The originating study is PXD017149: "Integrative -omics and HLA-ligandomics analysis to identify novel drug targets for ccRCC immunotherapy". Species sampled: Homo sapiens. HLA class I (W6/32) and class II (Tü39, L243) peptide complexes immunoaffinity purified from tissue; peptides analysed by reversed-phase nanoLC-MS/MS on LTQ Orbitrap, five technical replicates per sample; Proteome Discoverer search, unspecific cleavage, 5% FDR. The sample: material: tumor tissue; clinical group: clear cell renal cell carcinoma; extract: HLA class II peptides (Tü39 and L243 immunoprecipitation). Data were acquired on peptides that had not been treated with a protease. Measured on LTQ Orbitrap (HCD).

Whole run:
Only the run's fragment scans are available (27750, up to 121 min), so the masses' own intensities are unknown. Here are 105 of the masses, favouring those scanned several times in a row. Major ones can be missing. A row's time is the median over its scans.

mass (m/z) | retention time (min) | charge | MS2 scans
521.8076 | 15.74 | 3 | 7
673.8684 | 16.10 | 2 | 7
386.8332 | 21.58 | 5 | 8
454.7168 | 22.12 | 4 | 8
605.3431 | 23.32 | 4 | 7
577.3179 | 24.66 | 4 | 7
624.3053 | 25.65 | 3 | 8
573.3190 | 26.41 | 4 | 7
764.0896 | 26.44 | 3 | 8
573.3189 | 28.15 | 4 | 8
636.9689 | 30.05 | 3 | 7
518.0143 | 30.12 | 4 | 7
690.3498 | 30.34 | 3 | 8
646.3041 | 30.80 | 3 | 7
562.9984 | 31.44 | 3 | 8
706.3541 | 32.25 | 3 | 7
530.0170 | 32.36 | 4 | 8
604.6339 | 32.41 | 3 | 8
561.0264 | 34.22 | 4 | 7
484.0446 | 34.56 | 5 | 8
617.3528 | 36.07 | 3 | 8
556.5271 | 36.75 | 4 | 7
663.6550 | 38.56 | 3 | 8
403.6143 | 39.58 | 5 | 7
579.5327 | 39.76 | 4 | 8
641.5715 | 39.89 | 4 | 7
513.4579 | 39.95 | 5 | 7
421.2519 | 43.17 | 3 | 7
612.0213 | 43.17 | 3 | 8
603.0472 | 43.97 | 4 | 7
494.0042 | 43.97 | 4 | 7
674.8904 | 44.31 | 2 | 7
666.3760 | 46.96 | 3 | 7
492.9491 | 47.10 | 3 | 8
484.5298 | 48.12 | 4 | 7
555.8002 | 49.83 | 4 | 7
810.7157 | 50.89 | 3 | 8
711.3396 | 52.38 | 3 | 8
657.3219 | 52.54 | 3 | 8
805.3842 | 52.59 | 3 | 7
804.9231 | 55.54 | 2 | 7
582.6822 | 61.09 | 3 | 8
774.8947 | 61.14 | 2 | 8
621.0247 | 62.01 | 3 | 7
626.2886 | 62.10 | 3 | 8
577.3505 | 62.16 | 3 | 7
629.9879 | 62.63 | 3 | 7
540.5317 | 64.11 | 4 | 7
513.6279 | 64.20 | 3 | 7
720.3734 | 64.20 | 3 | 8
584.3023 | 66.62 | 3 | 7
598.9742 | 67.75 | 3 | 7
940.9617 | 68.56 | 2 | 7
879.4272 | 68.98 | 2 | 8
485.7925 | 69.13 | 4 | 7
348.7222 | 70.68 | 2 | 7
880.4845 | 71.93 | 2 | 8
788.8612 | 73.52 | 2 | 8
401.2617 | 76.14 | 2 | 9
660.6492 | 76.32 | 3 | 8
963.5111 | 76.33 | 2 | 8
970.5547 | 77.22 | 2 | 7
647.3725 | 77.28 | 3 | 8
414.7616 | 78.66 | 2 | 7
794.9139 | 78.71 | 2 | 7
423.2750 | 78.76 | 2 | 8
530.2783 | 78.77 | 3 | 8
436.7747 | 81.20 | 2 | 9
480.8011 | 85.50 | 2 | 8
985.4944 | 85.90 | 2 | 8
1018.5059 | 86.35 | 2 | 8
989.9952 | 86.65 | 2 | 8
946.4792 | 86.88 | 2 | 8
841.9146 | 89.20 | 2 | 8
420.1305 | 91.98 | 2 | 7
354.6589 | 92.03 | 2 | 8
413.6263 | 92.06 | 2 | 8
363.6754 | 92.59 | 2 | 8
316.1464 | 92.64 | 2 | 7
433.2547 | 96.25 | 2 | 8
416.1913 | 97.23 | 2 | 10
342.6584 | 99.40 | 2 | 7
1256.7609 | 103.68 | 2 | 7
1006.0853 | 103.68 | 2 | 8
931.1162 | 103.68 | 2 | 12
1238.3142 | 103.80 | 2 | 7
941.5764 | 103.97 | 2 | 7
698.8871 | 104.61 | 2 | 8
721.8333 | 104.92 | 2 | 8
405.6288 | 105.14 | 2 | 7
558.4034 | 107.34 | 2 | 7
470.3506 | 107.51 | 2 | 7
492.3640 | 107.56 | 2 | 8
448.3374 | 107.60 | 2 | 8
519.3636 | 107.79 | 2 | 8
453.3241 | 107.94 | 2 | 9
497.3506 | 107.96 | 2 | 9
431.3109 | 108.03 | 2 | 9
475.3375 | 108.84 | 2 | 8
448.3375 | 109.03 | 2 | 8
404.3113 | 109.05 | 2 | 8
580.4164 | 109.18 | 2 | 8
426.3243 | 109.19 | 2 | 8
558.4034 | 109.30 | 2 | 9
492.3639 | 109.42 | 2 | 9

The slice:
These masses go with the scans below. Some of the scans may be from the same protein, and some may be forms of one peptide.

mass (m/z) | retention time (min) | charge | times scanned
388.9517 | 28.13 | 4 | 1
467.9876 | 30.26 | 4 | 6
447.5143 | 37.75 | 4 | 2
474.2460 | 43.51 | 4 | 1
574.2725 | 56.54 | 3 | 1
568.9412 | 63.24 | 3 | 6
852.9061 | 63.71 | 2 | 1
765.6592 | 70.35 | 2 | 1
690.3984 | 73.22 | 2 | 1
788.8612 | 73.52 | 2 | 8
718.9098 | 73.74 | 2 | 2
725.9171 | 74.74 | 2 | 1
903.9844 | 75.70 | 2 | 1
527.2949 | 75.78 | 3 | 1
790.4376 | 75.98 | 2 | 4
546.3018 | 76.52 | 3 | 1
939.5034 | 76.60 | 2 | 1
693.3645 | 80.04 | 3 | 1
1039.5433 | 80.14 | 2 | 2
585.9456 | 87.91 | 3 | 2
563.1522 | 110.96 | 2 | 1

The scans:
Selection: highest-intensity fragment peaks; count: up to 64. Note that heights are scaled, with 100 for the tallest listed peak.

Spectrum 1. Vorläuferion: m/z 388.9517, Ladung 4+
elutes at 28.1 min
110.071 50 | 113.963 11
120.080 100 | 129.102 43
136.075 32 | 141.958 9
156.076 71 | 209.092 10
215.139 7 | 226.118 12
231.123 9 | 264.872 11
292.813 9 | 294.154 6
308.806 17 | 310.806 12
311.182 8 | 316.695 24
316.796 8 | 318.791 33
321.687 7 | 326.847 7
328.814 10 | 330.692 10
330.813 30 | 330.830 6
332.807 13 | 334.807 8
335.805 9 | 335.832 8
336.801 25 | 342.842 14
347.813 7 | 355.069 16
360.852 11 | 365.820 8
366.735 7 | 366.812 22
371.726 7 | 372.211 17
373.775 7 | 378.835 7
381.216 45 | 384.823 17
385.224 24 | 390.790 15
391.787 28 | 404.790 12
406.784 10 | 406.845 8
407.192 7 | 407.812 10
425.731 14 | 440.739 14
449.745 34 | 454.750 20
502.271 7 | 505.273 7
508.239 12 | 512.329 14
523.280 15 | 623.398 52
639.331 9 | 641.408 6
Peak identities: 156.076 y1 +H | 385.224 y6(2+) | 449.745 y7(2+) +E | 523.280 y8(2+) +F | 407.192 b3 +DKY | 508.239 b4 +T | 639.331 y5-17 | 440.739 y7-18(2+) | 226.118 b2-18 | 110.071 immonium H | 120.080 immonium F | 136.075 immonium Y
Putative peptide: DKYTFELSRRTH
Match confidence: high
From: Vitamin D-binding protein (GC, P02774)

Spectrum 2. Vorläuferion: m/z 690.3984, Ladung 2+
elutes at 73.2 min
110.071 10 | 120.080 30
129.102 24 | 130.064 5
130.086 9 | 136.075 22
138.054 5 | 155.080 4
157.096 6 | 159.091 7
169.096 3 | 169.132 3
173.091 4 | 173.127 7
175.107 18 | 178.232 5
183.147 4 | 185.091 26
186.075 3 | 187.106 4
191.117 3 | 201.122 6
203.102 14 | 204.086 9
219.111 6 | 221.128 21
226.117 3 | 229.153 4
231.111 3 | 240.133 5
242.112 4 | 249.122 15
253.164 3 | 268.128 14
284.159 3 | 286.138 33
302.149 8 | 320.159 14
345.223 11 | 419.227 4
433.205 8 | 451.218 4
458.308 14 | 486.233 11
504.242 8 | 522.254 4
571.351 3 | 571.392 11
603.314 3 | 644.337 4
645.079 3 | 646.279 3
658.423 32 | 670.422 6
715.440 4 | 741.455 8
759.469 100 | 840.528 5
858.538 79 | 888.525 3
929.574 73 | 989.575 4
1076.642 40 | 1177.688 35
Peak identities: 345.223 y3 +RVA | 458.308 y4 +L | 571.392 y5 +I | 658.423 y6 +S | 759.469 y7 +T | 858.538 y8 +V | 929.574 y9 +A | 1076.642 y10 +F | 1177.688 y11 +T | 203.102 b2 +TT | 451.218 b4 +TF | 522.254 b5 +A | 741.455 y7-18 | 840.528 y8-18 | 185.091 b2-18 | 286.138 b3-18 | 433.205 b4-18 | 504.242 b5-18 | 603.314 b6-18 | 175.107 a2 | 173.127 int. VT-28 | 191.117 int. FA-28 | 201.122 int. VT | 219.111 int. FA | 221.128 int. TF-28 | 231.111 int. TF-18 | 249.122 int. TF | 302.149 int. TFA-18 | 320.159 int. TFA | 419.227 int. TFAV | 120.080 immonium F
Putative peptide: TTTFAVTSILRVA
Match confidence: very high
From: Immunoglobulin heavy constant alpha 1 (IGHA1, P01876)

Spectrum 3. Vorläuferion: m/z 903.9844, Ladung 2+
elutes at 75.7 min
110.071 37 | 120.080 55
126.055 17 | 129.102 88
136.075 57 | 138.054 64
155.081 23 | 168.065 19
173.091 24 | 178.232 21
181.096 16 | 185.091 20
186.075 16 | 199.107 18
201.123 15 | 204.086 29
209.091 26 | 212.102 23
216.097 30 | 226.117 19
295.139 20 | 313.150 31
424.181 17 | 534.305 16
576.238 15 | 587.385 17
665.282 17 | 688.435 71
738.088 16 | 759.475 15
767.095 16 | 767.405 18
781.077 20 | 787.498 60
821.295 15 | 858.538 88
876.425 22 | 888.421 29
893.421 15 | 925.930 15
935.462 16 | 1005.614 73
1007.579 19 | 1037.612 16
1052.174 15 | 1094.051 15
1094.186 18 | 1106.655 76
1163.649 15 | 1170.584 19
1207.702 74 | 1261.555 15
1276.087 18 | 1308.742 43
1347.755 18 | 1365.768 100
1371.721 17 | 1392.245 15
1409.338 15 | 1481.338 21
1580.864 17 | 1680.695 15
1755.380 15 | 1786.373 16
Peak identities: 587.385 y5 | 688.435 y6 +T | 787.498 y7 +V | 858.538 y8 +A | 1005.614 y9 +F | 1106.655 y10 +T | 1207.702 y11 +T | 1308.742 y12 +T | 1365.768 y13 +G | 1580.864 y15 +SQ | 1347.755 y13-18 | 209.091 b2-18 | 424.181 b4-18 | 199.107 a2 | 185.091 int. PS | 201.123 int. VT | 216.097 int. SQ | 295.139 int. PSQ-18 | 313.150 int. PSQ | 120.080 immonium F
Putative peptide: EPSQGTTTFAVTSILRV
Match confidence: very high
From: Immunoglobulin heavy constant alpha 1 (IGHA1, P01876)

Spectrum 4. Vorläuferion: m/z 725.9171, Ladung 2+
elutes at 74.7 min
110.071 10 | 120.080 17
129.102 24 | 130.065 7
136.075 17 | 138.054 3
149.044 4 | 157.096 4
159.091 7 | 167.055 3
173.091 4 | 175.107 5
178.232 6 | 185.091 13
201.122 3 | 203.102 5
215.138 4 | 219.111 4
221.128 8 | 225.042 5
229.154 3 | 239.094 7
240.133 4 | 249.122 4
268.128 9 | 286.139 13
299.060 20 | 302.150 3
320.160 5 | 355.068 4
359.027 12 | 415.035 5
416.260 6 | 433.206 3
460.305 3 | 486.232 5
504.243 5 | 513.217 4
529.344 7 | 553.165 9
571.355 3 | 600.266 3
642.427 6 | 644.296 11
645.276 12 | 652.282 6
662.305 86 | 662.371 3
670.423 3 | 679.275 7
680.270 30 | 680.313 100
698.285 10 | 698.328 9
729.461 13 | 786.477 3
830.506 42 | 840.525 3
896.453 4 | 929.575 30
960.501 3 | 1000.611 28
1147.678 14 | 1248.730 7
Compared with scan 2, the neutral mass is about 71.04 Da heavier. Recurring here: that scan's b2. Moved by the same mass: that scan's y3 to 416.260 (y4 here), y4 to 529.344 (y5 here), y5 to 642.427 (y6 here), y6 to 729.461 (y7 here), y7 to 830.506 (y8 here).
Peak identities: 416.260 y4 | 529.344 y5 +L | 642.427 y6 +I | 729.461 y7 +S | 830.506 y8 +T | 929.575 y9 +V | 1000.611 y10 +A | 1147.678 y11 +F | 1248.730 y12 +T | 203.102 b2 +TT | 185.091 b2-18 | 286.139 b3-18 | 433.206 b4-18 | 504.243 b5-18 | 175.107 a2 | 302.150 int. TFA-18 | 320.160 int. TFA | 120.080 immonium F
Putative peptide: TTTFAVTSILRVAA
Match confidence: very high
From: Immunoglobulin heavy constant alpha 1 (IGHA1, P01876)

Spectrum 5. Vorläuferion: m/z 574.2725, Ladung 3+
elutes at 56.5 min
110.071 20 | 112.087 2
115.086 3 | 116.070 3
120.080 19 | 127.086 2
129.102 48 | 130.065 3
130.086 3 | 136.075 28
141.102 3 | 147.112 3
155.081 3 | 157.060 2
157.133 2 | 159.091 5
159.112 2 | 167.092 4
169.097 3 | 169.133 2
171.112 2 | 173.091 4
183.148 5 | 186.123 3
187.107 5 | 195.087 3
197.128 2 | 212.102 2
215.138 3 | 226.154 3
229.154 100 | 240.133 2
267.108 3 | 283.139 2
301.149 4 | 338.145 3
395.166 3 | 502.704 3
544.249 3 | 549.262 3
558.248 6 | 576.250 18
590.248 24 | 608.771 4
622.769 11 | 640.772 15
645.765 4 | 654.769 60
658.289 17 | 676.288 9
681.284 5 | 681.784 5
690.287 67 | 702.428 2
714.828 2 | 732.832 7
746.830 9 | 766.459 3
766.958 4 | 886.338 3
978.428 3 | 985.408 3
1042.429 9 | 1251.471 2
Peak identities: 229.154 y2 +PL | 186.123 b2 +KG | 301.149 b3 +D | 549.262 b5 +TF | 886.338 b8 +SCM(ox) | 985.408 b9 +V | 1042.429 b10 +G | 590.248 b11(2+) +H | 654.769 b12(2+) +E | 690.287 b13(2+) +A | 746.830 b14(2+) +L | 169.097 b2-17 | 283.139 b3-18 | 978.428 b10-64 | 645.765 b12-18(2+) | 681.284 b13-18(2+) | 167.092 int. GH-28 | 195.087 int. GH | 267.108 int. HE | 338.145 int. HEA | 395.166 int. GHEA | 110.071 immonium H | 120.080 immonium F | 681.784 b13-18(2+)+i
Putative peptide: KGDTFSCM(ox)VGHEALPL
Match confidence: very high
From: Immunoglobulin heavy constant alpha 1 (IGHA1, P01876)

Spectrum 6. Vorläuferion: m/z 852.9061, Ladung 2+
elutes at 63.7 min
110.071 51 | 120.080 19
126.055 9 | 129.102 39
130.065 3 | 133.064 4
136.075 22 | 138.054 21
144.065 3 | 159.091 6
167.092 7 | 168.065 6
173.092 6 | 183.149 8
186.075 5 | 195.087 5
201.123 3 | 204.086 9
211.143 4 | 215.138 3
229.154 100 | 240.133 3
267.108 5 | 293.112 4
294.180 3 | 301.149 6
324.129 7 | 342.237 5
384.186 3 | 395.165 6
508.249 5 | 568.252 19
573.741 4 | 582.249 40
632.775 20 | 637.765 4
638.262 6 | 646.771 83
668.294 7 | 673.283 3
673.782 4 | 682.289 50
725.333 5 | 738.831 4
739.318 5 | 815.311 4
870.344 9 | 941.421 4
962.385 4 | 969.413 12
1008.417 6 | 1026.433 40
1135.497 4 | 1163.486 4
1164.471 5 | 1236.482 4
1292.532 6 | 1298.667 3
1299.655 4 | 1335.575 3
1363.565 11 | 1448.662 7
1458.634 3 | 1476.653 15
Relative to scan 5, this peptide measures about 16.00 Da lighter. The peaks in common include that scan's b3 and y2. Moved by the same mass, divided by the ion's charge: that scan's b8 to 870.344, b9 to 969.413, b10 to 1026.433, b11(2+) to 582.249, b12(2+) to 646.771.
Peak identities: 229.154 y2 +PL | 342.237 y3 +L | 301.149 b3 +KGD | 870.344 b8 | 969.413 b9 +V | 1026.433 b10 +G | 1163.486 b11 +H | 582.249 b11(2+) | 1292.532 b12 +E | 646.771 b12(2+) | 1363.565 b13 +A | 682.289 b13(2+) | 1476.653 b14 +L | 738.831 b14(2+) | 211.143 y2-18 | 384.186 b4-18 | 1008.417 b10-18 | 573.741 b11-17(2+) | 637.765 b12-18(2+) | 638.262 b12-17(2+) | 673.283 b13-18(2+) | 673.782 b13-17(2+) | 1458.634 b14-18 | 941.421 a9 | 1135.497 a11 | 1335.575 a13 | 1448.662 a14 | 167.092 int. GH-28 | 195.087 int. GH | 267.108 int. HE | 324.129 int. GHE | 395.165 int. GHEA | 110.071 immonium H | 120.080 immonium F
Putative peptide: KGDTFSCMVGHEALPL
Match confidence: very high
From: Immunoglobulin heavy constant alpha 1 (IGHA1, P01876)

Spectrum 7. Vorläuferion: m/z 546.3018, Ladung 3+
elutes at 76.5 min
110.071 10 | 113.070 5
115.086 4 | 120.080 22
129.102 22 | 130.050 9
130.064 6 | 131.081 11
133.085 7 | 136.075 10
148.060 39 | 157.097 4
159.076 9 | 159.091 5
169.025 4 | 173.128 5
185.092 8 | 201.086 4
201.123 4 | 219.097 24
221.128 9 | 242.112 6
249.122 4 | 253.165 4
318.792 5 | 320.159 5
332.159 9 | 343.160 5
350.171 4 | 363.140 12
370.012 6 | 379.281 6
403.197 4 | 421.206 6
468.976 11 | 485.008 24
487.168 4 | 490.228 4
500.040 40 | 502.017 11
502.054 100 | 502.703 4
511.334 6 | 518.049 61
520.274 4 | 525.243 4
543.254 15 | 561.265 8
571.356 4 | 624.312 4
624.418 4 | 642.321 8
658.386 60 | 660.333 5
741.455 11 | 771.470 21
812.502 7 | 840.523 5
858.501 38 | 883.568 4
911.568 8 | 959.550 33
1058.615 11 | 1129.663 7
Peak identities: 148.060 y1 +E | 219.097 y2 +A | 658.386 y6 | 771.470 y7 +I | 858.501 y8 +S | 959.550 y9 +T | 1058.615 y10 +V | 1129.663 y11 +A | 159.076 b2 +GT | 130.050 y1-18 | 201.086 y2-18 | 242.112 b3-18 | 343.160 b4-18 | 490.228 b5-18 | 561.265 b6-18 | 660.333 b7-18 | 131.081 a2 | 320.159 int. TFA | 332.159 int. TTF-18 | 350.171 int. TTF | 421.206 int. TTFA | 120.080 immonium F
Putative peptide: GTTTFAVTSILRVAAE
Match confidence: very high
From: Immunoglobulin heavy constant alpha 1 (IGHA1, P01876)

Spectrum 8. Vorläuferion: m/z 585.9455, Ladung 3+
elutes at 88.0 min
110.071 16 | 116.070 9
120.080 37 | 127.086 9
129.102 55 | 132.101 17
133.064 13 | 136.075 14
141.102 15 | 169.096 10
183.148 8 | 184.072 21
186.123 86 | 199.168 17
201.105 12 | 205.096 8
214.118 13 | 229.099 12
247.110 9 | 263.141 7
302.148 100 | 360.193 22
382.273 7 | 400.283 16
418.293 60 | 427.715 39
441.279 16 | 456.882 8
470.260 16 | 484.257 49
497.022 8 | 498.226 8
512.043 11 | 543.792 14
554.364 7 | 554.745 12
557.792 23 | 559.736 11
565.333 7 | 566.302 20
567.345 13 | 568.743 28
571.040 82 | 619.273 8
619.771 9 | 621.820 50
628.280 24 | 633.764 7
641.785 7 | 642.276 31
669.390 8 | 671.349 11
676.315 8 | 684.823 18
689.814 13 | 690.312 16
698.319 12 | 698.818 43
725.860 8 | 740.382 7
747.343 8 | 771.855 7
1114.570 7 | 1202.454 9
Peak identities: no assignments
Putative peptide: unassigned

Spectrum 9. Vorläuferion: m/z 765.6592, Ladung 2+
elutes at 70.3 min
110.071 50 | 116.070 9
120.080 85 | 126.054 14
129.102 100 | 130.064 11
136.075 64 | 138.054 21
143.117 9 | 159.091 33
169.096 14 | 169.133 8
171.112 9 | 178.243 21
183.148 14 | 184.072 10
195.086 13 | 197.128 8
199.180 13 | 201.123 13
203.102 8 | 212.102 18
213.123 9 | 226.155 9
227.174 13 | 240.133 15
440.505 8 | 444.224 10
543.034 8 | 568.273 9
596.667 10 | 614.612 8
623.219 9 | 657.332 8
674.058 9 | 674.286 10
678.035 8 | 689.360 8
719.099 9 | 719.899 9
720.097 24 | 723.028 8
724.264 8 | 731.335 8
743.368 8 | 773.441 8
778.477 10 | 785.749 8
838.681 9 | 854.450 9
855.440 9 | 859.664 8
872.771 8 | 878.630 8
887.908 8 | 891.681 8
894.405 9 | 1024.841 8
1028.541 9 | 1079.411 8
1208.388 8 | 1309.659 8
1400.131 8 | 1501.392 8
Peak identities: no assignments
Putative peptide: unknown

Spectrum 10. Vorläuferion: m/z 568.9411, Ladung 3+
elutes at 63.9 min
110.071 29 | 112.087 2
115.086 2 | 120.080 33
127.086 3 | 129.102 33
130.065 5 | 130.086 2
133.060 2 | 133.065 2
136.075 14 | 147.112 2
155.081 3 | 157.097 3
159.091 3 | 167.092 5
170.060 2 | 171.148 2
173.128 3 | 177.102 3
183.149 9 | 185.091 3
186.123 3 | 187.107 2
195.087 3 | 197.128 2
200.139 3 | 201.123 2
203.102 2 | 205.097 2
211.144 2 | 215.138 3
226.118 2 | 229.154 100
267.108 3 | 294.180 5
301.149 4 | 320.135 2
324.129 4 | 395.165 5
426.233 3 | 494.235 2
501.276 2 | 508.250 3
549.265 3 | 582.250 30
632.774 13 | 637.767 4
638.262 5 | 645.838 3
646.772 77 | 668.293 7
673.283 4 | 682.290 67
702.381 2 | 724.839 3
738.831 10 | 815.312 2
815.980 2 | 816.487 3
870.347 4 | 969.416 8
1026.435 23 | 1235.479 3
The same neutral mass as scan 6, at another charge and at about the same time. The peaks in common include scan 6's b8, b9, b10, b11(2+), b12(2+), b13(2+), b14(2+) and y2.
Peak identities: 229.154 y2 +PL | 186.123 b2 +KG | 301.149 b3 +D | 549.265 b5 +TF | 870.347 b8 +SCM | 969.416 b9 +V | 1026.435 b10 +G | 582.250 b11(2+) +H | 646.772 b12(2+) +E | 682.290 b13(2+) +A | 738.831 b14(2+) +L | 211.144 y2-18 | 637.767 b12-18(2+) | 638.262 b12-17(2+) | 673.283 b13-18(2+) | 129.102 int. VG-28 | 157.097 int. VG | 167.092 int. GH-28 | 195.087 int. GH | 267.108 int. HE | 324.129 int. GHE | 395.165 int. GHEA | 110.071 immonium H | 120.080 immonium F
Putative peptide: KGDTFSCMVGHEALPL
Match confidence: very high
From: Immunoglobulin heavy constant alpha 1 (IGHA1, P01876)

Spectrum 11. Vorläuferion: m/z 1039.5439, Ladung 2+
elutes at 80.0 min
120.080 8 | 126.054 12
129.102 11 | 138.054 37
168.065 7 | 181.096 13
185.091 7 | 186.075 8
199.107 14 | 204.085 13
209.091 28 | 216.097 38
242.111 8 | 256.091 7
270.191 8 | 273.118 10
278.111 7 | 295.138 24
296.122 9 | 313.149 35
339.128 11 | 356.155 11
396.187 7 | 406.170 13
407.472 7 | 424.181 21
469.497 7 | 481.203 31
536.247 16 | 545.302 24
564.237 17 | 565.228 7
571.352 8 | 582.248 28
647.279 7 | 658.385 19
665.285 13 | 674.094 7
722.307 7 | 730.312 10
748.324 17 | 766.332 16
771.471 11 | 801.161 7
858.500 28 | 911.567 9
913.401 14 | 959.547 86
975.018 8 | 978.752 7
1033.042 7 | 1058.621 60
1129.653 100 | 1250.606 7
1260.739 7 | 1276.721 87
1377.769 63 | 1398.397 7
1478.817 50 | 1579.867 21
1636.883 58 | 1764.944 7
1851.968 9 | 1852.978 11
Relative to scan 3, the neutral mass is about 271.12 Da heavier. Moved by the same mass: that scan's y5 to 858.500 (y8 here), y6 to 959.547 (y9 here), y7 to 1058.621 (y10 here), y8 to 1129.653 (y11 here), y9 to 1276.721 (y12 here).
Peak identities: 545.302 y5 | 658.385 y6 +L | 771.471 y7 +I | 858.500 y8 +S | 959.547 y9 +T | 1058.621 y10 +V | 1129.653 y11 +A | 1276.721 y12 +F | 1377.769 y13 +T | 1478.817 y14 +T | 1579.867 y15 +T | 1636.883 y16 +G | 1764.944 y17 +Q | 1851.968 y18 +S | 975.018 y19(2+) +P | 209.091 b2-18 | 296.122 b3-18 | 424.181 b4-18 | 481.203 b5-18 | 582.248 b6-18 | 199.107 a2 | 185.091 int. PS | 216.097 int. SQ | 270.191 int. LR | 273.118 int. SQG | 295.138 int. PSQ-18 | 313.149 int. PSQ | 120.080 immonium F | 1852.978 y18+i
Putative peptide: EPSQGTTTFAVTSILRVAAE
Match confidence: very high
From: Immunoglobulin heavy constant alpha 1 (IGHA1, P01876)

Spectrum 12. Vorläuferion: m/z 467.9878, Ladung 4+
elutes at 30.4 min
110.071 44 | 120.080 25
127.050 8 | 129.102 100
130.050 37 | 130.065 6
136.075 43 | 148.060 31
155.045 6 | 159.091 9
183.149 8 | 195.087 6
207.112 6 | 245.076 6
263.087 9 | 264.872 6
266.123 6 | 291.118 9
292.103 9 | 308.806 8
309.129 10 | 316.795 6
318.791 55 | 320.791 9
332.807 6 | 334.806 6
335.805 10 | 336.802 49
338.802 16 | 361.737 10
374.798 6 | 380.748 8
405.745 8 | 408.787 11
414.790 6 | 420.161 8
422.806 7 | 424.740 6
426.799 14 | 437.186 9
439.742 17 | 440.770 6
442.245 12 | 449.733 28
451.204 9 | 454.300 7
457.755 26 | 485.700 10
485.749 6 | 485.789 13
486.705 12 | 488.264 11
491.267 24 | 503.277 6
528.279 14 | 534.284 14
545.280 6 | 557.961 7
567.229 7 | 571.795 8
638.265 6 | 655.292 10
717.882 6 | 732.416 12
Peak identities: 732.416 y6 | 571.795 y9(2+) +WSH | 195.087 b2 +GH | 451.204 b4 +QQ | 130.050 y1-17 | 110.071 immonium H | 120.080 immonium F | 136.075 immonium Y | 159.091 immonium W
Putative peptide: GHQQLYWSHPRKFGQ
Match confidence: high
From: Small ribosomal subunit protein uS14 (RPS29, P62273)

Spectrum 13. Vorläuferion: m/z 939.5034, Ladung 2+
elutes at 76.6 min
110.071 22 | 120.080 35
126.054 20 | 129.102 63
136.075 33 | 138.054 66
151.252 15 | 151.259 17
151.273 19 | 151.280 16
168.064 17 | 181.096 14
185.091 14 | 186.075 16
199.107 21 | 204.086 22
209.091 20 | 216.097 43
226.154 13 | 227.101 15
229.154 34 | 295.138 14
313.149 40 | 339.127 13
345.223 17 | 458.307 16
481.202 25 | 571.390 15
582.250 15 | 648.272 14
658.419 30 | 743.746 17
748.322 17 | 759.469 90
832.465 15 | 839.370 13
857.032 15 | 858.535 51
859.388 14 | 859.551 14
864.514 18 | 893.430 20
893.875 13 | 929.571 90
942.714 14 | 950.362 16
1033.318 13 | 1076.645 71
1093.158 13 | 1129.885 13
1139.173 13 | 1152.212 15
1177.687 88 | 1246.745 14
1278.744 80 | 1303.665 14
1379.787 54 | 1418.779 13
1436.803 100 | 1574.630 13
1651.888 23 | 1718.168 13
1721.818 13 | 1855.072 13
Relative to scan 3, this peptide measures about 71.04 Da heavier. Shifted by that mass: scan 3's y5 to 658.419 (y6 here), y6 to 759.469 (y7 here), y7 to 858.535 (y8 here), y8 to 929.571 (y9 here), y9 to 1076.645 (y10 here).
Peak identities: 345.223 y3 +RVA | 458.307 y4 +L | 571.390 y5 +I | 658.419 y6 +S | 759.469 y7 +T | 858.535 y8 +V | 929.571 y9 +A | 1076.645 y10 +F | 1177.687 y11 +T | 1278.744 y12 +T | 1379.787 y13 +T | 1436.803 y14 +G | 1651.888 y16 +SQ | 227.101 b2 +EP | 1418.779 y14-18 | 209.091 b2-18 | 481.202 b5-18 | 582.250 b6-18 | 199.107 a2 | 185.091 int. PS | 216.097 int. SQ | 295.138 int. PSQ-18 | 313.149 int. PSQ | 120.080 immonium F
Putative peptide: EPSQGTTTFAVTSILRVA
Match confidence: very high
From: Immunoglobulin heavy constant alpha 1 (IGHA1, P01876)

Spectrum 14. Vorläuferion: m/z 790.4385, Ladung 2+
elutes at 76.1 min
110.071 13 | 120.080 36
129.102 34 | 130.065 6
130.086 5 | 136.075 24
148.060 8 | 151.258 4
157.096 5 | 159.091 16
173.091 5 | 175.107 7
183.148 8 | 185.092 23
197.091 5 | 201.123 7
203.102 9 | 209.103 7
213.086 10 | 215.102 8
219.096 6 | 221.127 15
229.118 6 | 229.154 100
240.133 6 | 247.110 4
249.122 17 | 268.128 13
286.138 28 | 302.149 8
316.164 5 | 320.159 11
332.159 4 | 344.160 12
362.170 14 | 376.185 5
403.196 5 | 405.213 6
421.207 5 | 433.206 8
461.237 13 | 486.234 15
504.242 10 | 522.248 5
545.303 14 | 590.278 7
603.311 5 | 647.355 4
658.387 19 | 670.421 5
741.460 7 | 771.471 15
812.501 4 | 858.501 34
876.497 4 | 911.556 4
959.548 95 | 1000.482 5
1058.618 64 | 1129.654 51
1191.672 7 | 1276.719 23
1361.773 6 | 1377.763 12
Relative to scan 7, the neutral mass is about 57.02 Da lighter. Shared peaks include that scan's y1, y2, y6, y7, y8, y9, y10 and y11.
Peak identities: 148.060 y1 +E | 219.096 y2 +A | 545.303 y5 +RVA | 658.387 y6 +L | 771.471 y7 +I | 858.501 y8 +S | 959.548 y9 +T | 1058.618 y10 +V | 1129.654 y11 +A | 1276.719 y12 +F | 1377.763 y13 +T | 203.102 b2 +TT | 522.248 b5 +TFA | 1191.672 b11 | 1361.773 b13 +VA | 185.092 b2-18 | 286.138 b3-18 | 433.206 b4-18 | 504.242 b5-18 | 603.311 b6-18 | 175.107 a2 | 201.123 int. VT | 221.127 int. TF-28 | 249.122 int. TF | 302.149 int. TFA-18 | 320.159 int. TFA | 421.207 int. TTFA | 120.080 immonium F
Putative peptide: TTTFAVTSILRVAAE
Match confidence: very high
From: Immunoglobulin heavy constant alpha 1 (IGHA1, P01876)

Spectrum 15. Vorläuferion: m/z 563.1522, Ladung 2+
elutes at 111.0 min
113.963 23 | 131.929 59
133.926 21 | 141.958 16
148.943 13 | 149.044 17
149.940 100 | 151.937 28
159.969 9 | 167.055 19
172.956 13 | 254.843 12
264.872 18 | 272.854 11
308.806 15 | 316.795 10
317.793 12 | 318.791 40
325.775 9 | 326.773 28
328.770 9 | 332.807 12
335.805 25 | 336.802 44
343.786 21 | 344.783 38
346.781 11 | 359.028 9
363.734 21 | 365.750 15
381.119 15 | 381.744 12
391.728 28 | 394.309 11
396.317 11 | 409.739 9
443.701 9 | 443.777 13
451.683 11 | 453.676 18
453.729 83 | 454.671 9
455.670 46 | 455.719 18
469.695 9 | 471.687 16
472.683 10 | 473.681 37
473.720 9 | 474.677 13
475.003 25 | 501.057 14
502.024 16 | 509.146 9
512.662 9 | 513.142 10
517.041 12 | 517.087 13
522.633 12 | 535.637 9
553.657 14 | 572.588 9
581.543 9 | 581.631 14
Peak identities: no assignments
Putative peptide: unknown

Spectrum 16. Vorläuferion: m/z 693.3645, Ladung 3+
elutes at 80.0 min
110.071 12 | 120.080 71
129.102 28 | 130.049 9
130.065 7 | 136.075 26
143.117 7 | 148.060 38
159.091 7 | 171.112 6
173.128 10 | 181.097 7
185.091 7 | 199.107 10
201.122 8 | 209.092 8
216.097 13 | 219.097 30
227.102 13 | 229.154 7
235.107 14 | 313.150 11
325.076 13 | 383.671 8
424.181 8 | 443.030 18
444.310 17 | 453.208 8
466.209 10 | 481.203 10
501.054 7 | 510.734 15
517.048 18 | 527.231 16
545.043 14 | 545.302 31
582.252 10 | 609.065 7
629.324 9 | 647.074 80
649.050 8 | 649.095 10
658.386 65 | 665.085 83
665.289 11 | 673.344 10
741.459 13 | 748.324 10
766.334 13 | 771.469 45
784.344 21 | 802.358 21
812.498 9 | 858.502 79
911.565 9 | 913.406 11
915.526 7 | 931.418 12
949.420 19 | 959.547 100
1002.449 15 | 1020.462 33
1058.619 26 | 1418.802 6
Same neutral mass as scan 11, at another charge and at about the same time. Recurring here: scan 11's y5, y6, y7, y8, y9 and y10.
Peak identities: 148.060 y1 +E | 219.097 y2 +A | 545.302 y5 +RVA | 658.386 y6 +L | 771.469 y7 +I | 858.502 y8 +S | 959.547 y9 +T | 1058.619 y10 +V | 227.102 b2 +EP | 802.358 b8 | 949.420 b9 +F | 1020.462 b10 +A | 130.049 y1-18 | 209.092 b2-18 | 424.181 b4-18 | 481.203 b5-18 | 582.252 b6-18 | 784.344 b8-18 | 931.418 b9-18 | 1002.449 b10-18 | 199.107 a2 | 143.117 int. AV-28 | 171.112 int. AV | 173.128 int. VT-28 | 185.091 int. PS | 201.122 int. VT | 216.097 int. SQ | 313.150 int. PSQ | 120.080 immonium F
Putative peptide: EPSQGTTTFAVTSILRVAAE
Match confidence: very high
From: Immunoglobulin heavy constant alpha 1 (IGHA1, P01876)

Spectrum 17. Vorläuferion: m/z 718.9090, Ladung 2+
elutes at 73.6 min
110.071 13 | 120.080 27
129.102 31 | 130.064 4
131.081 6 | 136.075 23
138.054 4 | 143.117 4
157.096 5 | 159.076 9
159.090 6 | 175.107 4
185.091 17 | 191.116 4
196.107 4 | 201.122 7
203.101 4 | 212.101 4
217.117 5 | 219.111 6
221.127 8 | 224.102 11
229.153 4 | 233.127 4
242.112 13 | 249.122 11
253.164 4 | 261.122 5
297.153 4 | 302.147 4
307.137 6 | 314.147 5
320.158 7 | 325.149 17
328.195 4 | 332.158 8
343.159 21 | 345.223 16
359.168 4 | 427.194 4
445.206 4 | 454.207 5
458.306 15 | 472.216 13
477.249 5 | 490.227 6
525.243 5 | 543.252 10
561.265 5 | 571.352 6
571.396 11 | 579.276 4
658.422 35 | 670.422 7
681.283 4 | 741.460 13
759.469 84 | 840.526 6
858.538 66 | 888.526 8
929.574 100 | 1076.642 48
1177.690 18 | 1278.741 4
Relative to scan 2, this peptide measures about 57.02 Da heavier. Recurring here: that scan's y4, y5, y6, y7, y8, y9, y10 and y11. Moved by the same mass: that scan's b5 to 579.276 (b6 here).
Peak identities: 345.223 y3 +RVA | 458.306 y4 +L | 571.396 y5 +I | 658.422 y6 +S | 759.469 y7 +T | 858.538 y8 +V | 929.574 y9 +A | 1076.642 y10 +F | 1177.690 y11 +T | 1278.741 y12 +T | 159.076 b2 +GT | 579.276 b6 | 328.195 y3-17 | 741.460 y7-18 | 840.526 y8-18 | 242.112 b3-18 | 343.159 b4-18 | 490.227 b5-18 | 561.265 b6-18 | 131.081 a2 | 175.107 int. TT-28 | 185.091 int. TT-18 | 191.116 int. FA-28 | 201.122 int. VT | 203.101 int. TT | 219.111 int. FA | 221.127 int. TF-28 | 249.122 int. TF | 302.147 int. TFA-18 | 320.158 int. TFA | 120.080 immonium F
Putative peptide: GTTTFAVTSILRVA
Match confidence: very high
From: Immunoglobulin heavy constant alpha 1 (IGHA1, P01876)

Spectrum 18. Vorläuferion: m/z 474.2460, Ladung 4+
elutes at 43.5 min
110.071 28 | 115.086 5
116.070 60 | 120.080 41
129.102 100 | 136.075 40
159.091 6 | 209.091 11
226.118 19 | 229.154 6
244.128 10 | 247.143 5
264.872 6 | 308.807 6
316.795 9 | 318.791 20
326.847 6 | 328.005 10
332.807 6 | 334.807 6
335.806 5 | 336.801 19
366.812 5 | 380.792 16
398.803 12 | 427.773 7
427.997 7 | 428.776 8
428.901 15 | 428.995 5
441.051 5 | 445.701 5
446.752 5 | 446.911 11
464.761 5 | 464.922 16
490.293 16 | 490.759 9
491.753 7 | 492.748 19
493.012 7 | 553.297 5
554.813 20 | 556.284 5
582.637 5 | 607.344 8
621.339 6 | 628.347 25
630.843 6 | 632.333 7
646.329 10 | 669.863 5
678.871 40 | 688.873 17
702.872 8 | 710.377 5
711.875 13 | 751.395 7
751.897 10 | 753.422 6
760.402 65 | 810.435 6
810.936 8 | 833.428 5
Peak identities: 116.070 y1 +P | 229.154 y2 +L | 490.293 y8(2+) | 554.813 y9(2+) +E | 628.347 y10(2+) +F | 678.871 y11(2+) +T | 760.402 y12(2+) +Y | 669.863 y11-18(2+) | 751.395 y12-18(2+) | 244.128 int. DK | 110.071 immonium H | 120.080 immonium F | 136.075 immonium Y | 751.897 y12-18(2+)+i
Putative peptide: MDKYTFELSRRTHLP
Match confidence: very high
From: Vitamin D-binding protein (GC, P02774)

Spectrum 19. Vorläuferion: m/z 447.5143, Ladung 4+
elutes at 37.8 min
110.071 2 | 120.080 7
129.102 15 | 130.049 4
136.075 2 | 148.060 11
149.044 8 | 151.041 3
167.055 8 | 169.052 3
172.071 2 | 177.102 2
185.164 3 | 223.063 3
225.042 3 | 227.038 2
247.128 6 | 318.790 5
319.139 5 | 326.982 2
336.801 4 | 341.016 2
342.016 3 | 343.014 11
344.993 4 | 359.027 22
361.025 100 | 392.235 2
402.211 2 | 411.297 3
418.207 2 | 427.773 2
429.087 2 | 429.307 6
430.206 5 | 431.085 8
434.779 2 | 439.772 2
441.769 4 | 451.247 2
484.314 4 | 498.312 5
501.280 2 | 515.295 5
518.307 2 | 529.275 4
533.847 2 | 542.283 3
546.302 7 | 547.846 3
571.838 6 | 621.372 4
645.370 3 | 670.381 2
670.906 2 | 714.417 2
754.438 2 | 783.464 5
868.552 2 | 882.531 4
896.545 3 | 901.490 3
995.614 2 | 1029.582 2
Peak identities: 148.060 y1 +E | 247.128 y2 +V | 901.490 y8 | 451.247 y8(2+) | 1029.582 y9 +K | 515.295 y9(2+) | 571.838 y10(2+) +L | 621.372 y11(2+) +V | 670.906 y12(2+) +V | 546.302 b5 | 645.370 b6 +V | 714.417 b13(2+) | 130.049 y1-18 | 430.206 b4-17 | 529.275 b5-17 | 518.307 a5 | 319.139 int. NGF | 418.207 int. NGFV | 120.080 immonium F
Putative peptide: KNGFVVLKGRPCKIVE
Match confidence: very high
From: Eukaryotic translation initiation factor 5A-1 (EIF5A, P63241) (or a close relative)

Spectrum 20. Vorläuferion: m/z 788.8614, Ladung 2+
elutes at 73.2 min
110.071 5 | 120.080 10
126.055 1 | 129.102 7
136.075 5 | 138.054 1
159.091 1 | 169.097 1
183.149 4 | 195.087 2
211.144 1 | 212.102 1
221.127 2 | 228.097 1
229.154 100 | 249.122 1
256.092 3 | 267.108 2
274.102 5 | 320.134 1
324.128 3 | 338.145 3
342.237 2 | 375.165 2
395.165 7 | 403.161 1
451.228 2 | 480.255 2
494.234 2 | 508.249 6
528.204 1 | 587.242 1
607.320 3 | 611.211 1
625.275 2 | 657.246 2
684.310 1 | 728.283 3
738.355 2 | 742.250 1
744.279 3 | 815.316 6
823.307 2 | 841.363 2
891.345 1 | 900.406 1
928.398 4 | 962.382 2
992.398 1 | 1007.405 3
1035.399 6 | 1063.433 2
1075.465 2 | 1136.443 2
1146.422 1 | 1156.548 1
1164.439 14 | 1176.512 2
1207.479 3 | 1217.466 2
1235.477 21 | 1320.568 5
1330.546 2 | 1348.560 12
Relative to scan 6, the neutral mass is about 128.09 Da lighter. The peaks in common include scan 6's y2 and y3. Moved by the same mass: that scan's b8 to 742.250 (b7 here), b11 to 1035.399 (b10 here), b12 to 1164.439 (b11 here), b13 to 1235.477 (b12 here), b14 to 1348.560 (b13 here).
Peak identities: 229.154 y2 +PL | 342.237 y3 +L | 1156.548 y11 | 274.102 b3 +GDT | 611.211 b6 +FSC | 742.250 b7 +M | 1035.399 b10 +VGH | 1164.439 b11 +E | 1235.477 b12 +A | 1348.560 b13 +L | 211.144 y2-18 | 256.092 b3-18 | 403.161 b4-18 | 823.307 b8-18 | 1146.422 b11-18 | 1217.466 b12-18 | 1330.546 b13-18 | 1007.405 a10 | 1136.443 a11 | 1207.479 a12 | 1320.568 a13 | 195.087 int. GH | 221.127 int. TF-28 | 249.122 int. TF | 267.108 int. HE | 320.134 int. HEA-18 | 324.128 int. GHE | 338.145 int. HEA | 395.165 int. GHEA | 451.228 int. HEAL | 110.071 immonium H | 120.080 immonium F
Putative peptide: GDTFSCMVGHEALPL
Match confidence: very high
From: Immunoglobulin heavy constant alpha 1 (IGHA1, P01876)

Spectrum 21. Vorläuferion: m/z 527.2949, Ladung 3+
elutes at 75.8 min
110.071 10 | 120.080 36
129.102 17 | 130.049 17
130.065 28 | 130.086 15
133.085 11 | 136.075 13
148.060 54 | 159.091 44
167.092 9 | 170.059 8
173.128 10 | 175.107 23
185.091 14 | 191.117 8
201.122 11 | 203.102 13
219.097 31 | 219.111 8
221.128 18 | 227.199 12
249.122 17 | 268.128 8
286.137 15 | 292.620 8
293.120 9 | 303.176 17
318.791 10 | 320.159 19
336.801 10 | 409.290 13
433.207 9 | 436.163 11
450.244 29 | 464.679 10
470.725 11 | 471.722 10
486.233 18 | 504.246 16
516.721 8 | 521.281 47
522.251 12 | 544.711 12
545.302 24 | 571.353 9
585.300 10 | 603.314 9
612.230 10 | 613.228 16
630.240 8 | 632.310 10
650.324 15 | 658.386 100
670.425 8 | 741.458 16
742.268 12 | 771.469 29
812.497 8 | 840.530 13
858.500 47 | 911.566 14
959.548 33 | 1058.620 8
Same neutral mass as scan 14, in a different charge state and at about the same time. The peaks in common include scan 14's y1, y2, y5, y6, y7, y8, y9 and y10.
Peak identities: 148.060 y1 +E | 219.097 y2 +A | 545.302 y5 +RVA | 658.386 y6 +L | 771.469 y7 +I | 858.500 y8 +S | 959.548 y9 +T | 1058.620 y10 +V | 203.102 b2 +TT | 522.251 b5 +TFA | 130.049 y1-18 | 185.091 b2-18 | 286.137 b3-18 | 433.207 b4-18 | 504.246 b5-18 | 603.314 b6-18 | 175.107 a2 | 173.128 int. VT-28 | 191.117 int. FA-28 | 201.122 int. VT | 219.111 int. FA | 221.128 int. TF-28 | 249.122 int. TF | 320.159 int. TFA | 120.080 immonium F
Putative peptide: TTTFAVTSILRVAAE
Match confidence: very high
From: Immunoglobulin heavy constant alpha 1 (IGHA1, P01876)

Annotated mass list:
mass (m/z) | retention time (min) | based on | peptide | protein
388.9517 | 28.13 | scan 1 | DKYTFELSRRTH | GC
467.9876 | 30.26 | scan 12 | GHQQLYWSHPRKFGQ | RPS29
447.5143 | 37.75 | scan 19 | KNGFVVLKGRPCKIVE | EIF5A (or a close relative)
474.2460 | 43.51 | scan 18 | MDKYTFELSRRTHLP | GC
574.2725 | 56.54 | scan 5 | KGDTFSCM(ox)VGHEALPL | IGHA1
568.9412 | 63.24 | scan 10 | KGDTFSCMVGHEALPL | IGHA1
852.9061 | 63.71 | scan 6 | KGDTFSCMVGHEALPL | IGHA1
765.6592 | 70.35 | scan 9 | unlabelled | -
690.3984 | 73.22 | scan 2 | TTTFAVTSILRVA | IGHA1
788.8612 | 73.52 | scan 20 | GDTFSCMVGHEALPL | IGHA1
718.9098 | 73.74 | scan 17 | GTTTFAVTSILRVA | IGHA1
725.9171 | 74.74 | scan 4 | TTTFAVTSILRVAA | IGHA1
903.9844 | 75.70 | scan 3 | EPSQGTTTFAVTSILRV | IGHA1
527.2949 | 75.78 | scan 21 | TTTFAVTSILRVAAE | IGHA1
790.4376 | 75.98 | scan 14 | TTTFAVTSILRVAAE | IGHA1
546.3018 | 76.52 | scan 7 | GTTTFAVTSILRVAAE | IGHA1
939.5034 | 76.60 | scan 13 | EPSQGTTTFAVTSILRVA | IGHA1
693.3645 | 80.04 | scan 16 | EPSQGTTTFAVTSILRVAAE | IGHA1
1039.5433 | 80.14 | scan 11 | EPSQGTTTFAVTSILRVAAE | IGHA1
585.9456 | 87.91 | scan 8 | unlabelled | -
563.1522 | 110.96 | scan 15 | unlabelled | -

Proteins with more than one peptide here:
- Scans 1 and 18: 2 peptides of Vitamin D-binding protein (GC, P02774). These scans cover residues 343-357 of its 474 residues.
- Scans 2, 3, 4, 5, 6, 7, 10, 11, 13, 14, 16, 17, 20 and 21: 10 peptides of Immunoglobulin heavy constant alpha 1 (IGHA1, P01876). These scans cover residues 284-303 and 307-322 of its 398 residues.